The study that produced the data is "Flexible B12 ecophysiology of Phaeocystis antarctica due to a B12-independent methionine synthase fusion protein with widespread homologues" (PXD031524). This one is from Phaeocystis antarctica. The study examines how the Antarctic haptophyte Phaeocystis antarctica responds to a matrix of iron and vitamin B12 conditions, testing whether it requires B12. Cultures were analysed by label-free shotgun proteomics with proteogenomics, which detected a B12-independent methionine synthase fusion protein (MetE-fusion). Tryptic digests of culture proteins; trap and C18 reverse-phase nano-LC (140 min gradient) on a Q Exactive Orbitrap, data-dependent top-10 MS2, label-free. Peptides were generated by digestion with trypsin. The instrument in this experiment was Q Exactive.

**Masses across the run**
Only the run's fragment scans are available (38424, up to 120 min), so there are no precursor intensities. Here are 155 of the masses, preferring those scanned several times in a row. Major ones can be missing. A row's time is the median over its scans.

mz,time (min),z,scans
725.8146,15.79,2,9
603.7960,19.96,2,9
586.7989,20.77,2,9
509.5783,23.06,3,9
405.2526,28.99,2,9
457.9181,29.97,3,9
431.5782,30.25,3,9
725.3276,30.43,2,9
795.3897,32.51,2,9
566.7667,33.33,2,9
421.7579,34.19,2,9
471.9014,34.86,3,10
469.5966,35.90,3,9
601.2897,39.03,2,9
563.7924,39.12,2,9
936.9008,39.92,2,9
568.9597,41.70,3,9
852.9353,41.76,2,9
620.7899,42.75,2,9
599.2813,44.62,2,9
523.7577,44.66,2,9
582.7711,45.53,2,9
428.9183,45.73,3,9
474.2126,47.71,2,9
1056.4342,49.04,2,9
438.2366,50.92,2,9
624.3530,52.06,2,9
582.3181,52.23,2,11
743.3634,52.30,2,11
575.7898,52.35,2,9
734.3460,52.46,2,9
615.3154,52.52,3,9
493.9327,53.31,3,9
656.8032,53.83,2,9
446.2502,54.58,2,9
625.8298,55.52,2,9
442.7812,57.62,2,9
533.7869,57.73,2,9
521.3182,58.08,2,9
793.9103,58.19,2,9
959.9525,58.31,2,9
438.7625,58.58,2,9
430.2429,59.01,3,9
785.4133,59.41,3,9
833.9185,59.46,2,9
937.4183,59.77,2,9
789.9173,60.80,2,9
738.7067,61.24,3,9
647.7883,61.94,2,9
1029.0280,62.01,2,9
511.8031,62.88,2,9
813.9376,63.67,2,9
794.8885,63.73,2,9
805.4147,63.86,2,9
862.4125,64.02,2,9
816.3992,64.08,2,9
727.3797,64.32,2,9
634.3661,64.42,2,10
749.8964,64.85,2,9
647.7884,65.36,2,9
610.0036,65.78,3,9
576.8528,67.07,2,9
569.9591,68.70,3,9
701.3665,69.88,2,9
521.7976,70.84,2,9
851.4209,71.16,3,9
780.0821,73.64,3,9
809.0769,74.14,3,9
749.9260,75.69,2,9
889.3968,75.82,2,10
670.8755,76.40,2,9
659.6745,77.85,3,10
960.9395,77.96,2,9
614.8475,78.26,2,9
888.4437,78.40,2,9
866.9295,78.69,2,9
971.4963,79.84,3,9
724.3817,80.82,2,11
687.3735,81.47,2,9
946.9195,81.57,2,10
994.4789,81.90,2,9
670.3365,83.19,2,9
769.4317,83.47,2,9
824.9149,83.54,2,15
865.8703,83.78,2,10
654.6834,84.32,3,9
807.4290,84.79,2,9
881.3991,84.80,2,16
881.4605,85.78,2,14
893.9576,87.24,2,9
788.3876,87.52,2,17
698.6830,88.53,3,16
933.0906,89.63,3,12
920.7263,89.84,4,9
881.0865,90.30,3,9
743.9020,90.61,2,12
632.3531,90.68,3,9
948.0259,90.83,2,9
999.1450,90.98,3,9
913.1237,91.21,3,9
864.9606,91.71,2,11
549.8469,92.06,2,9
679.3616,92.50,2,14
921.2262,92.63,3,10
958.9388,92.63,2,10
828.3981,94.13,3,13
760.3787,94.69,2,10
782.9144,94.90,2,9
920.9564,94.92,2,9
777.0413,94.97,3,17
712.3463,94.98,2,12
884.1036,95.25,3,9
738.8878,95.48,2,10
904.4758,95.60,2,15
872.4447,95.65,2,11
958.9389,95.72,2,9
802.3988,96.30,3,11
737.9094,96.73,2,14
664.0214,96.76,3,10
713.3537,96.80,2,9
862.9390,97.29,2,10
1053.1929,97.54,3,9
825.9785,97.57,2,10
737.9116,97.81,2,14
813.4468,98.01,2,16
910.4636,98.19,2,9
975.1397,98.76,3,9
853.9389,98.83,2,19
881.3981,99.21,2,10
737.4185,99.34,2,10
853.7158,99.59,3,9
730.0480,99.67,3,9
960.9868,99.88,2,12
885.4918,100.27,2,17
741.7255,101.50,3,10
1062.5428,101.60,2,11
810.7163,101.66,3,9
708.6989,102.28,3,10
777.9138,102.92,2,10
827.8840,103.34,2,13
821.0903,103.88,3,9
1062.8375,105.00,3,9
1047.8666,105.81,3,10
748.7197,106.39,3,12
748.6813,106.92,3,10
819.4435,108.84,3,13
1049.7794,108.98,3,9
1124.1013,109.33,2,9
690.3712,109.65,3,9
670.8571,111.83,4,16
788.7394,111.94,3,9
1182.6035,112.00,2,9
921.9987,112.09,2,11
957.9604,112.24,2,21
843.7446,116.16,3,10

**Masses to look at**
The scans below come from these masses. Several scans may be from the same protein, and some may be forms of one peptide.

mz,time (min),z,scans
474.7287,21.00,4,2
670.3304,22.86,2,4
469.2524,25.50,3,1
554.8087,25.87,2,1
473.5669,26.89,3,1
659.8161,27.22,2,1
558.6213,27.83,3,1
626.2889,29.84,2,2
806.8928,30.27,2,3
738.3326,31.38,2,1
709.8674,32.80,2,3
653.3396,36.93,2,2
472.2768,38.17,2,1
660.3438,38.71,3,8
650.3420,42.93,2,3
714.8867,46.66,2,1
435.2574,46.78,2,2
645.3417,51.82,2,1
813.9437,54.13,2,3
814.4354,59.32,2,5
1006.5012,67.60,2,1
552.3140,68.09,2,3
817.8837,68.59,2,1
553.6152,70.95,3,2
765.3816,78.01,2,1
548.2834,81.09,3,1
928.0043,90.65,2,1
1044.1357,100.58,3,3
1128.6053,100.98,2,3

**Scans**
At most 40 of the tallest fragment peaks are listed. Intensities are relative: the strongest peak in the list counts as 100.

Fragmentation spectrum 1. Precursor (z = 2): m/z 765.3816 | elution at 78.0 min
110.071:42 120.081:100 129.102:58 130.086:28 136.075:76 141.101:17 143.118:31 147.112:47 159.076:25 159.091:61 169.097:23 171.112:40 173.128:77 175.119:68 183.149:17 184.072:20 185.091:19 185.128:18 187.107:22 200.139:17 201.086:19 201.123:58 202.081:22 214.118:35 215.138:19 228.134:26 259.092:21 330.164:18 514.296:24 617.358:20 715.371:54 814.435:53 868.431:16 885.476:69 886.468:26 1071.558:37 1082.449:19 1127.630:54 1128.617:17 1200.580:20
Peptide: SLEEWAVSNPLER - 99%
Source protein: Uncharacterized protein (PANT1444_LOCUS8907, A0A7S0EI36)
Peak identities: {"W immonium": 159.091, "a2": 173.128, "y1": 175.119, "b2": 201.123, "b3": 330.164, "y4": 514.296, "y6": 715.371, "y7": 814.435, "y8": 885.476, "y9": 1071.558}

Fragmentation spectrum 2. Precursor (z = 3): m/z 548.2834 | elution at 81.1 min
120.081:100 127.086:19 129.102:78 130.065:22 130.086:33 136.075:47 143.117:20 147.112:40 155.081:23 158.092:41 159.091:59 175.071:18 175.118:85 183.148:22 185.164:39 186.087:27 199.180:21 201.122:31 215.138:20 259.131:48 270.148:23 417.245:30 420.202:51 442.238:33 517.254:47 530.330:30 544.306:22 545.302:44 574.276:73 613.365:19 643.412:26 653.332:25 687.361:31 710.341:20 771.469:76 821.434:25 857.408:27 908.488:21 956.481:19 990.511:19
Peptide: DSSLIHGFVLGPGMGR - 99%
Source protein: T-complex protein 1 subunit alpha (PANT1444_LOCUS13719, A0A7S0EXG9)
Peak identities: {"F immonium": 120.081, "int(GP-CO)": 127.086, "int(GP)": 155.081, "y1-NH3": 158.092, "a2": 175.071, "y1": 175.118, "int(SL)": 201.122, "y5 2+": 259.131, "int(GFVL)": 417.245, "y4": 420.202, "y5": 517.254, "y6": 574.276, "y7": 687.361, "b7": 710.341, "b8": 857.408, "b9": 956.481, "y10": 990.511}

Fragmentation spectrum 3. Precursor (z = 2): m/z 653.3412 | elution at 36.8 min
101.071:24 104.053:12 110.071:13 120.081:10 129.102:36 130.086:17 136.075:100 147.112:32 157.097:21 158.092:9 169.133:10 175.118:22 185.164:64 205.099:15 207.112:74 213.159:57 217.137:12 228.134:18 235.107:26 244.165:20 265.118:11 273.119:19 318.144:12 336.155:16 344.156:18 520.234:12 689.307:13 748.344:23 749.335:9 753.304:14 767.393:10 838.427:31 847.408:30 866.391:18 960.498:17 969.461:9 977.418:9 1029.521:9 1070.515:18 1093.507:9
Peptide: VLVQLSEM(ox)QDK - 90%
Source protein: T-complex protein 1 subunit alpha (PANT1444_LOCUS13719, A0A7S0EXG9)
Peak identities: {"Q immonium": 101.071, "M immonium": 104.053, "y1-H2O": 129.102, "y1-NH3": 130.086, "y1": 147.112, "a2": 185.164, "b2": 213.159, "y6-CH4SO": 689.307, "y6": 753.304, "y7": 866.391, "y8-NH3": 977.418, "y9-CH4SO": 1029.521, "y9": 1093.507}

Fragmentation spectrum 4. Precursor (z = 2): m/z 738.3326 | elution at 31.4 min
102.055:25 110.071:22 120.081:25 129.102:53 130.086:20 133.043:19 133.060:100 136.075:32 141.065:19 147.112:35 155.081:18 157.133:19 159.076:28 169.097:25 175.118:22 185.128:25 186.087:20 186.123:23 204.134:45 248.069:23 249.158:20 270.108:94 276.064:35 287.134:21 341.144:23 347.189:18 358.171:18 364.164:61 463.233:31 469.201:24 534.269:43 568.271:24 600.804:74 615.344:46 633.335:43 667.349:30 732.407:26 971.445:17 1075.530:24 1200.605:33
Peptide: DC(cam)PGDAQVVAVC(cam)GK - 99%
Source protein: monogalactosyldiacylglycerol synthase (PANT1444_LOCUS1247, A0A7S0HC90)
Peak identities: {"y1-H2O": 129.102, "y1-NH3": 130.086, "C(cam) immonium": 133.043, "y1": 147.112, "y2-H2O": 186.123, "y2": 204.134, "a2": 248.069, "int(PGD)": 270.108, "b2": 276.064, "int(PGDA)": 341.144, "y3": 364.164, "y4": 463.233, "int(PGDAQ)": 469.201, "y5": 534.269, "int(PGDAQV)": 568.271, "y12 2+": 600.804, "y6": 633.335, "y7": 732.407, "y12": 1200.605}

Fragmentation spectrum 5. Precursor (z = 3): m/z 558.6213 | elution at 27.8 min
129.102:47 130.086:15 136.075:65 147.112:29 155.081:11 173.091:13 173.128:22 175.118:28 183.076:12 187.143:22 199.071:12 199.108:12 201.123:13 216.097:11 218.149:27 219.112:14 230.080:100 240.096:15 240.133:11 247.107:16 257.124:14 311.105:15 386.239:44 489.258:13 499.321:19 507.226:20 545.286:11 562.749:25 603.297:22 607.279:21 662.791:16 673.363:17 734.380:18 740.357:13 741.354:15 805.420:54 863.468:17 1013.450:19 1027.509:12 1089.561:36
Peptide: LSQQQPETMDQLKK - 90%
Source protein: Clathrin/coatomer adaptor adaptin-like N-terminal domain-containing protein (PANT1444_LOCUS635, A0A7S0H914)
Peak identities: {"y1-H2O": 129.102, "y1-NH3": 130.086, "y1": 147.112, "a2": 173.128, "b2": 201.123, "y4-NH3": 499.321, "y9 2+": 545.286, "y7": 863.468, "y9": 1089.561}

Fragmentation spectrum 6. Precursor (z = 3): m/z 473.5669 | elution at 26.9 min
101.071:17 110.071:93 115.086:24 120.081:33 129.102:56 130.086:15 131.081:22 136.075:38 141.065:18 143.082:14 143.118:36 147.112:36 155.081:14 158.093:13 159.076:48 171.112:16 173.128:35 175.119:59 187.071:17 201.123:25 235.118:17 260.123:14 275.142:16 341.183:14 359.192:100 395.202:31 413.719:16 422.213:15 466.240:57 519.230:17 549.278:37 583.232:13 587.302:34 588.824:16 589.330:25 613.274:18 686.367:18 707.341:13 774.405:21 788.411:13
Peptide: NGIHPTSVM(ox)AGYR - 99%
Source protein: T-complex protein 1 subunit alpha (PANT1444_LOCUS13719, A0A7S0EXG9)
Peak identities: {"H immonium": 110.071, "Y immonium": 136.075, "y1-NH3": 158.093, "y1": 175.119, "y3": 395.202, "b4": 422.213, "y4": 466.240, "y5-CH4SO": 549.278, "y5": 613.274, "b7": 707.341}

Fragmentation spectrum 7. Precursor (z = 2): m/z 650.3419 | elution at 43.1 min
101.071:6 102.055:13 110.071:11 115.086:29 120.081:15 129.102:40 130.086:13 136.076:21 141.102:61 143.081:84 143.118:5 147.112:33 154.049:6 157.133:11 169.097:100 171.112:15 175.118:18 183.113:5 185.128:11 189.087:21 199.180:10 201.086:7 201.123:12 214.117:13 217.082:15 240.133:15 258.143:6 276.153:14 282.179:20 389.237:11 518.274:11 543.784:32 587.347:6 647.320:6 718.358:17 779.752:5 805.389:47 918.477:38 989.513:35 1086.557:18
Peptide: AAAPALSAEELEK - 99%
Source protein: SAP domain-containing protein (PANT1444_LOCUS2981, A0A7S0E3P0)
Peak identities: {"E immonium": 102.055, "a2": 115.086, "y1-H2O": 129.102, "y1-NH3": 130.086, "int(AP-CO)": 141.102, "b2": 143.081, "y1": 147.112, "int(AL-CO)": 157.133, "int(AP)": 169.097, "int(LS-H2O)": 183.113, "int(AL)": 185.128, "int(AE)": 201.086, "int(LS)": 201.123, "b3": 214.117, "int(AAP)": 240.133, "y2-H2O": 258.143, "y2": 276.153, "int(PAL)": 282.179, "y3": 389.237, "y4": 518.274, "y10 2+": 543.784, "y5": 647.320, "y6": 718.358, "y7": 805.389, "y8": 918.477, "y9": 989.513, "y10": 1086.557}

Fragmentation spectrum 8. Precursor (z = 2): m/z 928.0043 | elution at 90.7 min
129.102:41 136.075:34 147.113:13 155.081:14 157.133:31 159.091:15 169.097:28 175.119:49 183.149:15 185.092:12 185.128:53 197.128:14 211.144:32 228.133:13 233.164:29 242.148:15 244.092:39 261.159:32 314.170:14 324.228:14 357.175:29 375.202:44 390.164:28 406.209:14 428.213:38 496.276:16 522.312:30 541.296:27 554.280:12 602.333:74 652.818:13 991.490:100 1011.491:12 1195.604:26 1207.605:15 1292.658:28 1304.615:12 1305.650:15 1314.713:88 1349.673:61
Peptide: AIENLPLLPYEPVVC(cam)K - 99%
Source protein: Protein transport protein SEC23 (PANT1444_LOCUS8352, A0A7S0EHT2)
Peak identities: {"y1-H2O": 129.102, "Y immonium": 136.075, "y1": 147.113, "a2": 157.133, "int(LP-CO)": 183.149, "b2": 185.128, "int(PV)": 197.128, "int(LP)": 211.144, "int(NL)": 228.133, "int(EN)": 244.092, "b3": 314.170, "int(LPL)": 324.228, "int(IEN)": 357.175, "int(PYE)": 390.164, "y3": 406.209, "b4": 428.213, "b5": 541.296, "y5": 602.333, "y8": 991.490, "y11": 1314.713}

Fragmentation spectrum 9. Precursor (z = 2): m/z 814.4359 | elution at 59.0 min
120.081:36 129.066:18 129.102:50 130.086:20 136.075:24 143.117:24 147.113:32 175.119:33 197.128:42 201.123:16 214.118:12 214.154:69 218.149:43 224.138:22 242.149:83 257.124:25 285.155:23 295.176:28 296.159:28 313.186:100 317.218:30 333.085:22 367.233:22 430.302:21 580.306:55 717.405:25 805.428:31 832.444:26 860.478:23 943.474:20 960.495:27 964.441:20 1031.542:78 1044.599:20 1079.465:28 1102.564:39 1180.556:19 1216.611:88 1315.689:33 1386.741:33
Peptide: QLAVNAAQDATDIVAK - 99%
Source protein: T-complex protein 1 subunit alpha (PANT1444_LOCUS13719, A0A7S0EXG9)
Peak identities: {"y1-H2O": 129.102, "y1-NH3": 130.086, "y1": 147.113, "y2-NH3": 201.123, "int(VN)": 214.118, "a2": 214.154, "y2": 218.149, "b2-H2O": 224.138, "b2": 242.149, "int(NAA)": 257.124, "int(AVN)": 285.155, "b3-H2O": 295.176, "b3-NH3": 296.159, "b3": 313.186, "y3": 317.218, "y4": 430.302, "b6-NH3": 580.306, "y7": 717.405, "prec-H2O 2+": 805.428, "y8": 832.444, "y9-NH3": 943.474, "y9": 960.495, "y10": 1031.542, "y11": 1102.564, "b12-H2O": 1180.556, "y12": 1216.611, "y13": 1315.689}

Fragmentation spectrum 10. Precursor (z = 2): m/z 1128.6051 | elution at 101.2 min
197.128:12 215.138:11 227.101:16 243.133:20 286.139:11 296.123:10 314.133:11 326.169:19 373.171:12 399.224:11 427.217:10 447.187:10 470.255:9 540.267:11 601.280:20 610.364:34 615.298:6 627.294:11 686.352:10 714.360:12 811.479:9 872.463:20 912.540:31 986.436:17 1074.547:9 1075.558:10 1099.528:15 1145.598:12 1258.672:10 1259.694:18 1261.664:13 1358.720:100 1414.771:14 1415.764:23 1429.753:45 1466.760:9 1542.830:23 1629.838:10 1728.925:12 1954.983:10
Peptide: no confident match

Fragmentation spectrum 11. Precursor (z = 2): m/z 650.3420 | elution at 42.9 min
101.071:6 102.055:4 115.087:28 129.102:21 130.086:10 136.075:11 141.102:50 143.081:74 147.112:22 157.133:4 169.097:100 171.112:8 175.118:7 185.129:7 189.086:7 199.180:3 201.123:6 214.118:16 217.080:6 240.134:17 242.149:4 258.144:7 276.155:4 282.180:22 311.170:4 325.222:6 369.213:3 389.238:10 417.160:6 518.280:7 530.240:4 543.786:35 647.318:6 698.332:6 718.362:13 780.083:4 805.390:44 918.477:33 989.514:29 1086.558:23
The same precursor as scan 7 and at about the same time. Recurring here: scan 7's y4, y5, y6, y7, y8, y9, y10 and y10 2+.
Peptide: AAAPALSAEELEK - 99%
Source protein: SAP domain-containing protein (PANT1444_LOCUS2981, A0A7S0E3P0)
Peak identities: {"E immonium": 102.055, "a2": 115.087, "y1-H2O": 129.102, "y1-NH3": 130.086, "int(AP-CO)": 141.102, "b2": 143.081, "y1": 147.112, "int(AL-CO)": 157.133, "int(AP)": 169.097, "int(AL)": 185.129, "int(LS)": 201.123, "b3": 214.118, "int(AAP)": 240.134, "y2-H2O": 258.144, "y2": 276.155, "int(PAL)": 282.180, "b4": 311.170, "int(PALS)": 369.213, "y3": 389.238, "int(SAEE)": 417.160, "y4": 518.280, "y10 2+": 543.786, "y5": 647.318, "y6": 718.362, "y7": 805.390, "y8": 918.477, "y9": 989.514, "y10": 1086.558}

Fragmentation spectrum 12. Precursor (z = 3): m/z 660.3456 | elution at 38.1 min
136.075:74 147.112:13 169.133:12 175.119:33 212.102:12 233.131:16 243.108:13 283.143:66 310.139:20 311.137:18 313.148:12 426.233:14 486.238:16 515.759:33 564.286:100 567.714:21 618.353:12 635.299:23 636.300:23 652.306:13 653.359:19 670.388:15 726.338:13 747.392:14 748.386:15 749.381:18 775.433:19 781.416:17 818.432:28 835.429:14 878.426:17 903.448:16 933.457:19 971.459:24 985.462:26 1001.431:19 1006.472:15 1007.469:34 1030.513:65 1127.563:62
Peptide: LPNTLNQAPPDAEEVSKR - 99%
Source protein: Eukaryotic translation initiation factor 5A (PANT1444_LOCUS20093, A0A6T7TZ18)
Peak identities: {"y1": 175.119, "int(PN)": 212.102, "int(NQ)": 243.108, "int(PPD)": 310.139, "int(PNT)": 313.148, "b4": 426.233, "y9 2+": 515.759, "y10 2+": 564.286, "y5": 618.353, "b6": 653.359, "y6": 747.392, "b7": 781.416, "y7": 818.432, "b8-NH3": 835.429, "y8": 933.457, "y9": 1030.513, "y10": 1127.563}

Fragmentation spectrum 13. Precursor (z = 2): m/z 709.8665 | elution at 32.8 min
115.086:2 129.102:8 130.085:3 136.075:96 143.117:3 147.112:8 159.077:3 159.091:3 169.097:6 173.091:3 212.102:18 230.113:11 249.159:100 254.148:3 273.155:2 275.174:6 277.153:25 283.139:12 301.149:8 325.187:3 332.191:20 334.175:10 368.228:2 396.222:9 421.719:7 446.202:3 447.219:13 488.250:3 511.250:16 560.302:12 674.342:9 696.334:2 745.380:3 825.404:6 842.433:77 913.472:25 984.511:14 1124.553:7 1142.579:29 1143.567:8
Peptide: YIGTAAPANIDGQK - 99%
Source protein: Uncharacterized protein (PANT1444_LOCUS4336, A0A7S0E676)
Peak identities: {"y1-H2O": 129.102, "y1-NH3": 130.085, "Y immonium": 136.075, "y1": 147.112, "int(GT)": 159.077, "int(AP)": 169.097, "int(TA)": 173.091, "int(GTA-H2O)": 212.102, "int(GTA)": 230.113, "a2": 249.159, "y2": 275.174, "b2": 277.153, "int(PAN)": 283.139, "int(GTAA)": 301.149, "y3": 332.191, "b3": 334.175, "int(PANI)": 396.222, "y8 2+": 421.719, "y4": 447.219, "b5-H2O": 488.250, "int(PANID)": 511.250, "y5": 560.302, "b7": 674.342, "b8": 745.380, "y8-NH3": 825.404, "y8": 842.433, "y9": 913.472, "y10": 984.511, "y12-H2O": 1124.553, "y12": 1142.579}

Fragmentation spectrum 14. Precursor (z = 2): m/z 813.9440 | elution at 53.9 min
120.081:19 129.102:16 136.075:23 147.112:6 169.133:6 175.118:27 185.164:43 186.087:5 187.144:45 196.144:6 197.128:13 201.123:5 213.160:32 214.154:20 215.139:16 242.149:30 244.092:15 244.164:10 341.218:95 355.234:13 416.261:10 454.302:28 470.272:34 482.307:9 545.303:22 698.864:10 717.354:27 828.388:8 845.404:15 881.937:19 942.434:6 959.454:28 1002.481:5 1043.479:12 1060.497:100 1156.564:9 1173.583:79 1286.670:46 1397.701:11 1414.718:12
Peptide: VIQIITNQGDELQR - 99%
Source protein: Clathrin/coatomer adaptor adaptin-like N-terminal domain-containing protein (PANT1444_LOCUS635, A0A7S0H914)
Peak identities: {"y1": 175.118, "a2": 185.164, "int(QG)": 186.087, "int(IT-CO)": 187.144, "int(IT-H2O)": 197.128, "b2": 213.160, "int(IQ-CO)": 214.154, "int(IT)": 215.139, "int(IQ)": 242.149, "b3": 341.218, "int(IQI)": 355.234, "y3": 416.261, "b4": 454.302, "y4": 545.303, "y12-H2O 2+": 698.864, "y6": 717.354, "y7-NH3": 828.388, "y7": 845.404, "y8-NH3": 942.434, "y8": 959.454, "y9-NH3": 1043.479, "y9": 1060.497, "y10-NH3": 1156.564, "y10": 1173.583, "y11": 1286.670, "y12-NH3": 1397.701, "y12": 1414.718}

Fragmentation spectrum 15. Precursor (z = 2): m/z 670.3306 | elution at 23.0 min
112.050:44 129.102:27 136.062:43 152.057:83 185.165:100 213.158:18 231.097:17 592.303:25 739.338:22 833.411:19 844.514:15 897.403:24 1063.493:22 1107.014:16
Peptide: VITESAM(ox)ATASSR - 90%
Source protein: asparagine synthase (glutamine-hydrolyzing) (PANT1444_LOCUS16946, A0A7S0HVZ3)
Peak identities: {"a2": 185.165, "b2": 213.158, "y6": 592.303, "y7": 739.338, "y9-CH4SO": 833.411, "y9": 897.403}

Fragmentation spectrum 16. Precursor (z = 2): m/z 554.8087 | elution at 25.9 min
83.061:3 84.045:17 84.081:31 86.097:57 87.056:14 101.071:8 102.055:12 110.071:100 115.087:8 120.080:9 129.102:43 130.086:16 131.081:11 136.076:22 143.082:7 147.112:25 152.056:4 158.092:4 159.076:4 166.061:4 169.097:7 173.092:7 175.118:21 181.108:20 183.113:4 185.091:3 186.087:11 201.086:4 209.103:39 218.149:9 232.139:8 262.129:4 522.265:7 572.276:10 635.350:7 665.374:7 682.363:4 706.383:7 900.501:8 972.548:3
Peptide: HAAELIANAAK - 99%
Source protein: GH16 domain-containing protein (PANT1444_LOCUS9876, A0A7S0ELT0)
Peak identities: {"E-H2O immonium": 84.045, "K-NH3 immonium": 84.081, "L/I immonium": 86.097, "N immonium": 87.056, "E immonium": 102.055, "H immonium": 110.071, "int(AA-CO)": 115.087, "y1-H2O": 129.102, "y1-NH3": 130.086, "int(AA)": 143.082, "y1": 147.112, "int(AN-CO)": 158.092, "int(AE-CO)": 173.092, "a2": 181.108, "int(AN)": 186.087, "int(AE)": 201.086, "b2": 209.103, "y2": 218.149, "b3-H2O": 262.129, "b5": 522.265, "b6": 635.350, "b7": 706.383, "y9": 900.501}

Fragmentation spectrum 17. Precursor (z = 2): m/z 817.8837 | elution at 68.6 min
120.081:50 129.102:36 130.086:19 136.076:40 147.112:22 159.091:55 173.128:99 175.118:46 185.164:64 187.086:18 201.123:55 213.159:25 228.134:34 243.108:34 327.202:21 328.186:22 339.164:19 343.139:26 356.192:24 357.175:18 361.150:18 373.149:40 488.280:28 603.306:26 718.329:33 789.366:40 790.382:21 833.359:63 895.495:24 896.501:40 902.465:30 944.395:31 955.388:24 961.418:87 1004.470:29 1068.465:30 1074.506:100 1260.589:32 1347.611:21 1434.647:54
Peptide: TVSSWLQDDDELAR - 99%
Source protein: monogalactosyldiacylglycerol synthase (PANT1444_LOCUS1247, A0A7S0HC90)
Peak identities: {"W immonium": 159.091, "a2": 173.128, "y1": 175.118, "b2": 201.123, "int(SSW-H2O)": 343.139, "b4-H2O": 357.175, "int(SSW)": 361.150, "y4": 488.280, "y5": 603.306, "y6": 718.329, "y7": 833.359, "y8-NH3": 944.395, "y8": 961.418, "y9": 1074.506, "y10": 1260.589, "y11": 1347.611, "y12": 1434.647}

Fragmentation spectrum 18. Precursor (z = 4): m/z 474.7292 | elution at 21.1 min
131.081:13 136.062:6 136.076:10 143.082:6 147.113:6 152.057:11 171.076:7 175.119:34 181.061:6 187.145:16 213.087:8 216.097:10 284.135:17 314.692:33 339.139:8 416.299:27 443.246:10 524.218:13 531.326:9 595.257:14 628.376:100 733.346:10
Peptide: SNHNAAQSAGNTDPDLKR - 90%
Source protein: T-complex protein 1 subunit alpha (PANT1444_LOCUS13719, A0A7S0EXG9)
Peak identities: {"int(AA)": 143.082, "y1": 175.119, "int(DP)": 213.087, "int(QS)": 216.097, "y5 2+": 314.692, "b3": 339.139, "y3": 416.299, "b5": 524.218, "y4": 531.326, "b6": 595.257, "y5": 628.376}

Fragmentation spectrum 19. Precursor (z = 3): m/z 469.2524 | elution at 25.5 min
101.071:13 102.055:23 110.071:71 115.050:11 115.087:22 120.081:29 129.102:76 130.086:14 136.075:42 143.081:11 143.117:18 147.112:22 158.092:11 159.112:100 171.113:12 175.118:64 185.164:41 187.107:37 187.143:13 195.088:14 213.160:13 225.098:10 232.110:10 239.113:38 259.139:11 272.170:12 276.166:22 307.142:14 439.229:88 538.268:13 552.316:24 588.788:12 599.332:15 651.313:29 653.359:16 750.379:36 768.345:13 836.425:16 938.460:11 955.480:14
Peptide: VLTHSSQTIYTR - 99%
Source protein: 40S ribosomal protein S25 (PANT1444_LOCUS14758, A0A7S0HUB8)
Peak identities: {"Q immonium": 101.071, "H immonium": 110.071, "Y immonium": 136.075, "y1-NH3": 158.092, "y1": 175.118, "a2": 185.164, "b2": 213.160, "int(HS)": 225.098, "int(TH)": 239.113, "y2-NH3": 259.139, "y2": 276.166, "y3": 439.229, "y4": 552.316, "y10-NH3 2+": 588.788, "y5": 653.359, "b8-H2O": 836.425, "y8-NH3": 938.460, "y8": 955.480}

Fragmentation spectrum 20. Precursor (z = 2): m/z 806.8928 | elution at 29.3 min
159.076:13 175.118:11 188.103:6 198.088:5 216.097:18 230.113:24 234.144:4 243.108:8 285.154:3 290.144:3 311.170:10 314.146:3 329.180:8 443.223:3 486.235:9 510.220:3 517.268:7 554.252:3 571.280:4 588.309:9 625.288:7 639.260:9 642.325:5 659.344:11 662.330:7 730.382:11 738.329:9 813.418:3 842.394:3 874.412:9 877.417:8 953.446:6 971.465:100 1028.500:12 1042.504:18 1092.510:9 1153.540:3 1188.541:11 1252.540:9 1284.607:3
Peptide: NTLNQAPPDAEEVSK - 99%
Source protein: Eukaryotic translation initiation factor 5A (PANT1444_LOCUS20093, A0A6T7TZ18)
Peak identities: {"a2": 188.103, "b2-H2O": 198.088, "b2": 216.097, "y2": 234.144, "int(NQ)": 243.108, "b3-H2O": 311.170, "int(NQA)": 314.146, "b3": 329.180, "b4": 443.223, "y9 2+": 486.235, "int(PPDAE)": 510.220, "b5-NH3": 554.252, "b5": 571.280, "b6-NH3": 625.288, "int(PPDAEE)": 639.260, "b6": 642.325, "y6": 662.330, "y8": 874.412, "y9-H2O": 953.446, "y9": 971.465, "y10": 1042.504, "y11-NH3": 1153.540, "y12": 1284.607}

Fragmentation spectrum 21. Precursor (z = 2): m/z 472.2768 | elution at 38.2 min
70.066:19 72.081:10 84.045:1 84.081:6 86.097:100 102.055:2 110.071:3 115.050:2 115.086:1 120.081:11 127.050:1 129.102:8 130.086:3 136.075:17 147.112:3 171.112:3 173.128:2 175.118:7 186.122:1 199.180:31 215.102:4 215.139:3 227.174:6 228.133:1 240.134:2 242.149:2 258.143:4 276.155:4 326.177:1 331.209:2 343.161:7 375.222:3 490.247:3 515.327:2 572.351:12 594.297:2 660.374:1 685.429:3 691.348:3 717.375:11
Peptide: LLGAVDVEK - 99%
Source protein: Mg-protoporphyrin IX chelatase (PANT1444_LOCUS14427, A0A7S0EX97)
Peak identities: {"V immonium": 72.081, "E-H2O immonium": 84.045, "K-NH3 immonium": 84.081, "L/I immonium": 86.097, "E immonium": 102.055, "y1-H2O": 129.102, "y1-NH3": 130.086, "y1": 147.112, "int(LG)": 171.112, "a2": 199.180, "int(VD)": 215.102, "b2": 227.174, "int(GAV)": 228.133, "int(LGA)": 242.149, "y2-H2O": 258.143, "y2": 276.155, "int(GAVD)": 343.161, "y3": 375.222, "y4": 490.247, "y7": 717.375}

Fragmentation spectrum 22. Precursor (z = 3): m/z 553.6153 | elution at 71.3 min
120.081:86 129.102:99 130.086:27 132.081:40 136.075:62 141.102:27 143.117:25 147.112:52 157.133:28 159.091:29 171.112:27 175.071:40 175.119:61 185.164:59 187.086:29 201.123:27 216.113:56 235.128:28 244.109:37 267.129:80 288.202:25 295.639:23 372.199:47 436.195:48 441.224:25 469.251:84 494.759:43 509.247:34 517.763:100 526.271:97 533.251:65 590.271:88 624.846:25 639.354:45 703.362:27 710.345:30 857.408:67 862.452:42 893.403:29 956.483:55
Relative to scan 2, this peptide measures about 16.00 Da heavier. The peaks in common include that scan's b7, b8, b9 and y1. Moved by the same mass, divided by the ion's charge: scan 2's y4 to 436.195, y5 to 533.251, y5 2+ to 267.129, y6 to 590.271.
Peptide: DSSLIHGFVLGPGM(ox)GR - 90%
Source protein: T-complex protein 1 subunit alpha (PANT1444_LOCUS13719, A0A7S0EXG9)
Peak identities: {"F immonium": 120.081, "a2": 175.071, "y1": 175.119, "y5-CH4SO 2+": 235.128, "y5 2+": 267.129, "y6 2+": 295.639, "y4-CH4SO": 372.199, "y4": 436.195, "int(HGFV)": 441.224, "y5-CH4SO": 469.251, "y6-CH4SO": 526.271, "y5": 533.251, "y6": 590.271, "y7-CH4SO": 639.354, "b7": 710.345, "b8": 857.408, "b9": 956.483}

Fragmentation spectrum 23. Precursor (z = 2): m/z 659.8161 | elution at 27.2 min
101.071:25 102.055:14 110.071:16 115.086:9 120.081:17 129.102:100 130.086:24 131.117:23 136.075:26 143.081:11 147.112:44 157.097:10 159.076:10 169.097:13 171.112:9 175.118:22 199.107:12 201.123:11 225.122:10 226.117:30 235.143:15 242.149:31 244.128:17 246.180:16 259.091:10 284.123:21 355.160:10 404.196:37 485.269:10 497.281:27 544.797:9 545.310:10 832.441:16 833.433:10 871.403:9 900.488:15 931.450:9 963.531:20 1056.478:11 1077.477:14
Peptide: IQIEQTSDPC(cam)K - 90%
Source protein: K Homology domain-containing protein (PANT1444_LOCUS1445, A0A7S0HCF9)
Peak identities: {"Q immonium": 101.071, "E immonium": 102.055, "y1-H2O": 129.102, "y1-NH3": 130.086, "y1": 147.112, "b2-NH3": 225.122, "b2": 242.149, "y3": 404.196, "y9": 1077.477}

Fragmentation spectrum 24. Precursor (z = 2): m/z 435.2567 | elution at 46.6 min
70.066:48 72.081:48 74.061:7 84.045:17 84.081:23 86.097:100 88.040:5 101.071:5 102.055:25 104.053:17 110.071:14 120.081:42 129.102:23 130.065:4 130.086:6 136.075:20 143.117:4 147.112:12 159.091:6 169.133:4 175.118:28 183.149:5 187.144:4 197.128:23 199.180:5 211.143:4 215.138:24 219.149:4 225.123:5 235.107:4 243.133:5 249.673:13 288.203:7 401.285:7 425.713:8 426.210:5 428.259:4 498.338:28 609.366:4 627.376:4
Peptide: ELEPLLR - 85%
Source protein: Uncharacterized protein (PANT1444_LOCUS4336, A0A7S0E676)
Peak identities: {"P immonium": 70.066, "E-H2O immonium": 84.045, "L/I immonium": 86.097, "a1": 102.055, "y1": 175.118, "int(PL-CO)": 183.149, "int(PL)": 211.143, "a2": 215.138, "b2-H2O": 225.123, "b2": 243.133, "y4 2+": 249.673, "y2": 288.203, "y3": 401.285, "y4": 498.338, "y5-H2O": 609.366, "y5": 627.376}

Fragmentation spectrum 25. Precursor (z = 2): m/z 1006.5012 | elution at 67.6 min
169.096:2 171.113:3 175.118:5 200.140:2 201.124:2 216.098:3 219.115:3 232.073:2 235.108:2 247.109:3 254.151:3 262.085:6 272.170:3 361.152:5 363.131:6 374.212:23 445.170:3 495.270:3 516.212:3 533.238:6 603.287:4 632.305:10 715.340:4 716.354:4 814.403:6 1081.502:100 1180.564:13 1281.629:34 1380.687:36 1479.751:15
Peptide: AVTNM(ox)VVTVPAYFNDAQR - 99%
Source protein: Heat shock protein 70 (PANT1444_LOCUS8549, A0A7S0EH56)
Peak identities: {"int(PA)": 169.096, "b2": 171.113, "y1": 175.118, "int(VT)": 201.124, "int(TN)": 216.098, "int(M(ox)V-CO)": 219.115, "int(AY)": 235.108, "int(M(ox)V)": 247.109, "b3-H2O": 254.151, "int(NM(ox))": 262.085, "int(NM(ox)V)": 361.152, "int(TNM(ox))": 363.131, "y3": 374.212, "b5-NH3": 516.212, "b5": 533.238, "y5": 603.287, "b6": 632.305, "b8-H2O": 814.403, "y9": 1081.502, "y10": 1180.564, "y11": 1281.629, "y12": 1380.687, "y13": 1479.751}

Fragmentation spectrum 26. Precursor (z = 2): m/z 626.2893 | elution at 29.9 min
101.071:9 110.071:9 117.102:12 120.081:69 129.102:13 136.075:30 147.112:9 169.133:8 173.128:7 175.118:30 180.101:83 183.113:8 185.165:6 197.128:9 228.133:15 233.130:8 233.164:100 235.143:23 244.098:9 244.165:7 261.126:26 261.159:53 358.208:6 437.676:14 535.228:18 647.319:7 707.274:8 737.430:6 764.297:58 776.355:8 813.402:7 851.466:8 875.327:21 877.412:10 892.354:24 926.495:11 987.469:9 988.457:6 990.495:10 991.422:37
Peptide: none found

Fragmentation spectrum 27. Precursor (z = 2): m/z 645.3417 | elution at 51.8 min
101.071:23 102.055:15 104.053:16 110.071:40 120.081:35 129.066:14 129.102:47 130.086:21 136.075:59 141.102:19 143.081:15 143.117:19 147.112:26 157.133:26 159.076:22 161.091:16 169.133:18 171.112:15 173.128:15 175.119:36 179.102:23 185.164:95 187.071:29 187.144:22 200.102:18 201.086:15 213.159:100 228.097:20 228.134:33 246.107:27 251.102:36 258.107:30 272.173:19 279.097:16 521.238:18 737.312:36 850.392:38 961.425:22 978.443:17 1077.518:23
Against scan 3, this peptide measures about 16.00 Da lighter. Shared peaks include that scan's b2 and y1. Shifted by that mass: that scan's y6 to 737.312, y7 to 850.392, y9 to 1077.518.
Peptide: VLVQLSEMQDK - 99%
Source protein: T-complex protein 1 subunit alpha (PANT1444_LOCUS13719, A0A7S0EXG9)
Peak identities: {"Q immonium": 101.071, "E immonium": 102.055, "M immonium": 104.053, "y1-H2O": 129.102, "y1-NH3": 130.086, "y1": 147.112, "a2": 185.164, "b2": 213.159, "y4": 521.238, "y6": 737.312, "y7": 850.392, "y8-NH3": 961.425, "y8": 978.443, "y9": 1077.518}

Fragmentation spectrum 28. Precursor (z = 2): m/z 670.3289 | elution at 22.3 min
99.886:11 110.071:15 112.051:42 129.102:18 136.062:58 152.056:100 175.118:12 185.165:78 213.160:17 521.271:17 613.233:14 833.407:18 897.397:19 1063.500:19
Peptide: VITESAM(ox)ATASSR - 90%
Source protein: asparagine synthase (glutamine-hydrolyzing) (PANT1444_LOCUS16946, A0A7S0HVZ3)
Peak identities: {"y1": 175.118, "a2": 185.165, "b2": 213.160, "y5": 521.271, "y9-CH4SO": 833.407, "y9": 897.397, "y11-CH4SO": 1063.500}

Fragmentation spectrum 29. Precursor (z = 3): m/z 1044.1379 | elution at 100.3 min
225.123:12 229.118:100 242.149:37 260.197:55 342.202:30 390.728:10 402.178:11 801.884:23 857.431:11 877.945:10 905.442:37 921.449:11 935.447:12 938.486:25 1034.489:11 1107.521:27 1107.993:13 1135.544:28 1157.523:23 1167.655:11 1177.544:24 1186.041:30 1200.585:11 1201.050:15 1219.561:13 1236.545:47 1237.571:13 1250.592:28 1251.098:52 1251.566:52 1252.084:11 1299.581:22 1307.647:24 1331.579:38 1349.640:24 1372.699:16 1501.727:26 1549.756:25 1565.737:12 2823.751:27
Peptide: VELQC(cam)M(ox)GVDDDGFVSLLTDDGGMREDIK - 90%
Source protein: Eukaryotic translation initiation factor 5A (PANT1444_LOCUS20093, A0A6T7TZ18)
Peak identities: {"b2": 229.118, "y2": 260.197, "b3": 342.202, "int(LQC(cam))": 402.178, "y8": 905.442, "y22 2+": 1177.544, "y11": 1236.545, "y12": 1349.640, "y14": 1549.756}

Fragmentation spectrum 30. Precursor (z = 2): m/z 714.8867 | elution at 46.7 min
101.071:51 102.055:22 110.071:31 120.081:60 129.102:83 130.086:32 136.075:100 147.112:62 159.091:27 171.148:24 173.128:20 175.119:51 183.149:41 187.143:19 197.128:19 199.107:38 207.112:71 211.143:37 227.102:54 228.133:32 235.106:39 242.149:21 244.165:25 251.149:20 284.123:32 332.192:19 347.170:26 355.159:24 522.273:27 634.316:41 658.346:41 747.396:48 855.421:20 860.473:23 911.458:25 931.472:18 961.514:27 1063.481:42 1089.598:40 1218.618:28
Peptide: LPEGATLLSNTGQK - 99%
Source protein: DNA-directed RNA polymerase (rpoC2, G9FID0)
Peak identities: {"Q immonium": 101.071, "E immonium": 102.055, "y1-H2O": 129.102, "y1-NH3": 130.086, "y1": 147.112, "a2": 183.149, "b2": 211.143, "int(PEG)": 284.123, "y3": 332.192, "int(PEGA)": 355.159, "y6": 634.316, "y13 2+": 658.346, "y7": 747.396, "y8": 860.473, "y9": 961.514, "y11": 1089.598, "y12": 1218.618}

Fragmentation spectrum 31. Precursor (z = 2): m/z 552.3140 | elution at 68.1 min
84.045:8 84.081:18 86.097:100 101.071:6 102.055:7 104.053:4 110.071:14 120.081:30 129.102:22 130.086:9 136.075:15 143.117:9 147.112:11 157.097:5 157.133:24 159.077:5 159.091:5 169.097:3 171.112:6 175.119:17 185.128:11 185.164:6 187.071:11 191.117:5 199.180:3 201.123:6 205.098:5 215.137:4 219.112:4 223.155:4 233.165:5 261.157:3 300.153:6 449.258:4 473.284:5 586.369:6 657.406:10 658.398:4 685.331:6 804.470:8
Peptide: GELFAIQVAR - 99%
Source protein: Mg-protoporphyrin IX chelatase (PANT1444_LOCUS14427, A0A7S0EX97)
Peak identities: {"E-H2O immonium": 84.045, "L/I immonium": 86.097, "Q immonium": 101.071, "E immonium": 102.055, "F immonium": 120.081, "int(VA-CO)": 143.117, "int(AI-CO)": 157.133, "a2": 159.077, "int(VA)": 171.112, "y1": 175.119, "int(AI)": 185.128, "b2": 187.071, "int(FA-CO)": 191.117, "int(FA)": 219.112, "int(LF-CO)": 233.165, "int(LF)": 261.157, "b3": 300.153, "y4": 473.284, "y5": 586.369, "y6": 657.406, "y7": 804.470}

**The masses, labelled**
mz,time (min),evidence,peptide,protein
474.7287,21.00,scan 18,SNHNAAQSAGNTDPDLKR,T-complex protein 1 subunit alpha (A0A7S0EXG9)
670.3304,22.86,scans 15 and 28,VITESAM(ox)ATASSR,asparagine synthase (glutamine-hydrolyzing) (A0A7S0HVZ3)
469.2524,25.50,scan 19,VLTHSSQTIYTR,40S ribosomal protein S25 (A0A7S0HUB8)
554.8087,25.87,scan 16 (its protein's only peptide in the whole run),HAAELIANAAK,GH16 domain-containing protein (A0A7S0ELT0) (rests on one peptide)
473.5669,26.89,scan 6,NGIHPTSVM(ox)AGYR,T-complex protein 1 subunit alpha (A0A7S0EXG9)
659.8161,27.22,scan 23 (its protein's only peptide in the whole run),IQIEQTSDPC(cam)K,K Homology domain-containing protein (A0A7S0HCF9) (rests on one peptide)
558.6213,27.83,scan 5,LSQQQPETMDQLKK,Clathrin/coatomer adaptor adaptin-like N-terminal domain-containing protein (A0A7S0H914)
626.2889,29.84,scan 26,unlabelled,-
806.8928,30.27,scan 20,NTLNQAPPDAEEVSK,Eukaryotic translation initiation factor 5A (A0A6T7TZ18)
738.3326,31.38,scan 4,DC(cam)PGDAQVVAVC(cam)GK,monogalactosyldiacylglycerol synthase (A0A7S0HC90)
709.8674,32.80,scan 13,YIGTAAPANIDGQK,Uncharacterized protein (A0A7S0E676)
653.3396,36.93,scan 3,VLVQLSEM(ox)QDK,T-complex protein 1 subunit alpha (A0A7S0EXG9)
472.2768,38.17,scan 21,LLGAVDVEK,Mg-protoporphyrin IX chelatase (A0A7S0EX97)
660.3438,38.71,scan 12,LPNTLNQAPPDAEEVSKR,Eukaryotic translation initiation factor 5A (A0A6T7TZ18)
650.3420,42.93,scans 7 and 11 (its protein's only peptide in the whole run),AAAPALSAEELEK,SAP domain-containing protein (A0A7S0E3P0) (rests on one peptide)
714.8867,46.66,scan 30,LPEGATLLSNTGQK,rpoC2
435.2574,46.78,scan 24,ELEPLLR,Uncharacterized protein (A0A7S0E676)
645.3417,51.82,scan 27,VLVQLSEMQDK,T-complex protein 1 subunit alpha (A0A7S0EXG9)
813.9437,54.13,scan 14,VIQIITNQGDELQR,Clathrin/coatomer adaptor adaptin-like N-terminal domain-containing protein (A0A7S0H914)
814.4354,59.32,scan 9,QLAVNAAQDATDIVAK,T-complex protein 1 subunit alpha (A0A7S0EXG9)
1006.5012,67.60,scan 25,AVTNM(ox)VVTVPAYFNDAQR,Heat shock protein 70 (A0A7S0EH56)
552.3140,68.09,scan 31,GELFAIQVAR,Mg-protoporphyrin IX chelatase (A0A7S0EX97)
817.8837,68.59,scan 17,TVSSWLQDDDELAR,monogalactosyldiacylglycerol synthase (A0A7S0HC90)
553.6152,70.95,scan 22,DSSLIHGFVLGPGM(ox)GR,T-complex protein 1 subunit alpha (A0A7S0EXG9)
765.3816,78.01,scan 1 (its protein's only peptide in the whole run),SLEEWAVSNPLER,Uncharacterized protein (A0A7S0EI36) (rests on one peptide)
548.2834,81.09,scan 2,DSSLIHGFVLGPGMGR,T-complex protein 1 subunit alpha (A0A7S0EXG9)
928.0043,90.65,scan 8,AIENLPLLPYEPVVC(cam)K,Protein transport protein SEC23 (A0A7S0EHT2)
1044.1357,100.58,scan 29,VELQC(cam)M(ox)GVDDDGFVSLLTDDGGMREDIK,Eukaryotic translation initiation factor 5A (A0A6T7TZ18)
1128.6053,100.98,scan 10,unlabelled,-

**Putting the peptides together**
- Scans 2, 3, 6, 9, 18, 22 and 27: 5 peptides of T-complex protein 1 subunit alpha (PANT1444_LOCUS13719, A0A7S0EXG9). These scans cover residues 75-85, 111-123, 209-224, 455-470 and 473-490 of its 546 residues.
- Scans 4 and 17: 2 peptides of monogalactosyldiacylglycerol synthase (PANT1444_LOCUS1247, A0A7S0HC90). These scans cover residues 131-144 and 235-248 of its 277 residues.
- Scans 5 and 14: 2 peptides of Clathrin/coatomer adaptor adaptin-like N-terminal domain-containing protein (PANT1444_LOCUS635, A0A7S0H914). These scans cover residues 345-358 and 454-467 of its 629 residues.
- Scans 12, 20 and 29: 3 peptides of Eukaryotic translation initiation factor 5A (PANT1444_LOCUS20093, A0A6T7TZ18). These scans cover residues 89-134 of its 166 residues.
- Scans 13 and 24: 2 peptides of Uncharacterized protein (PANT1444_LOCUS4336, A0A7S0E676). These scans cover residues 97-110 and 257-263 of its 283 residues.
- Scans 21 and 31: 2 peptides of Mg-protoporphyrin IX chelatase (PANT1444_LOCUS14427, A0A7S0EX97). These scans cover residues 118-126 and 291-300 of its 705 residues.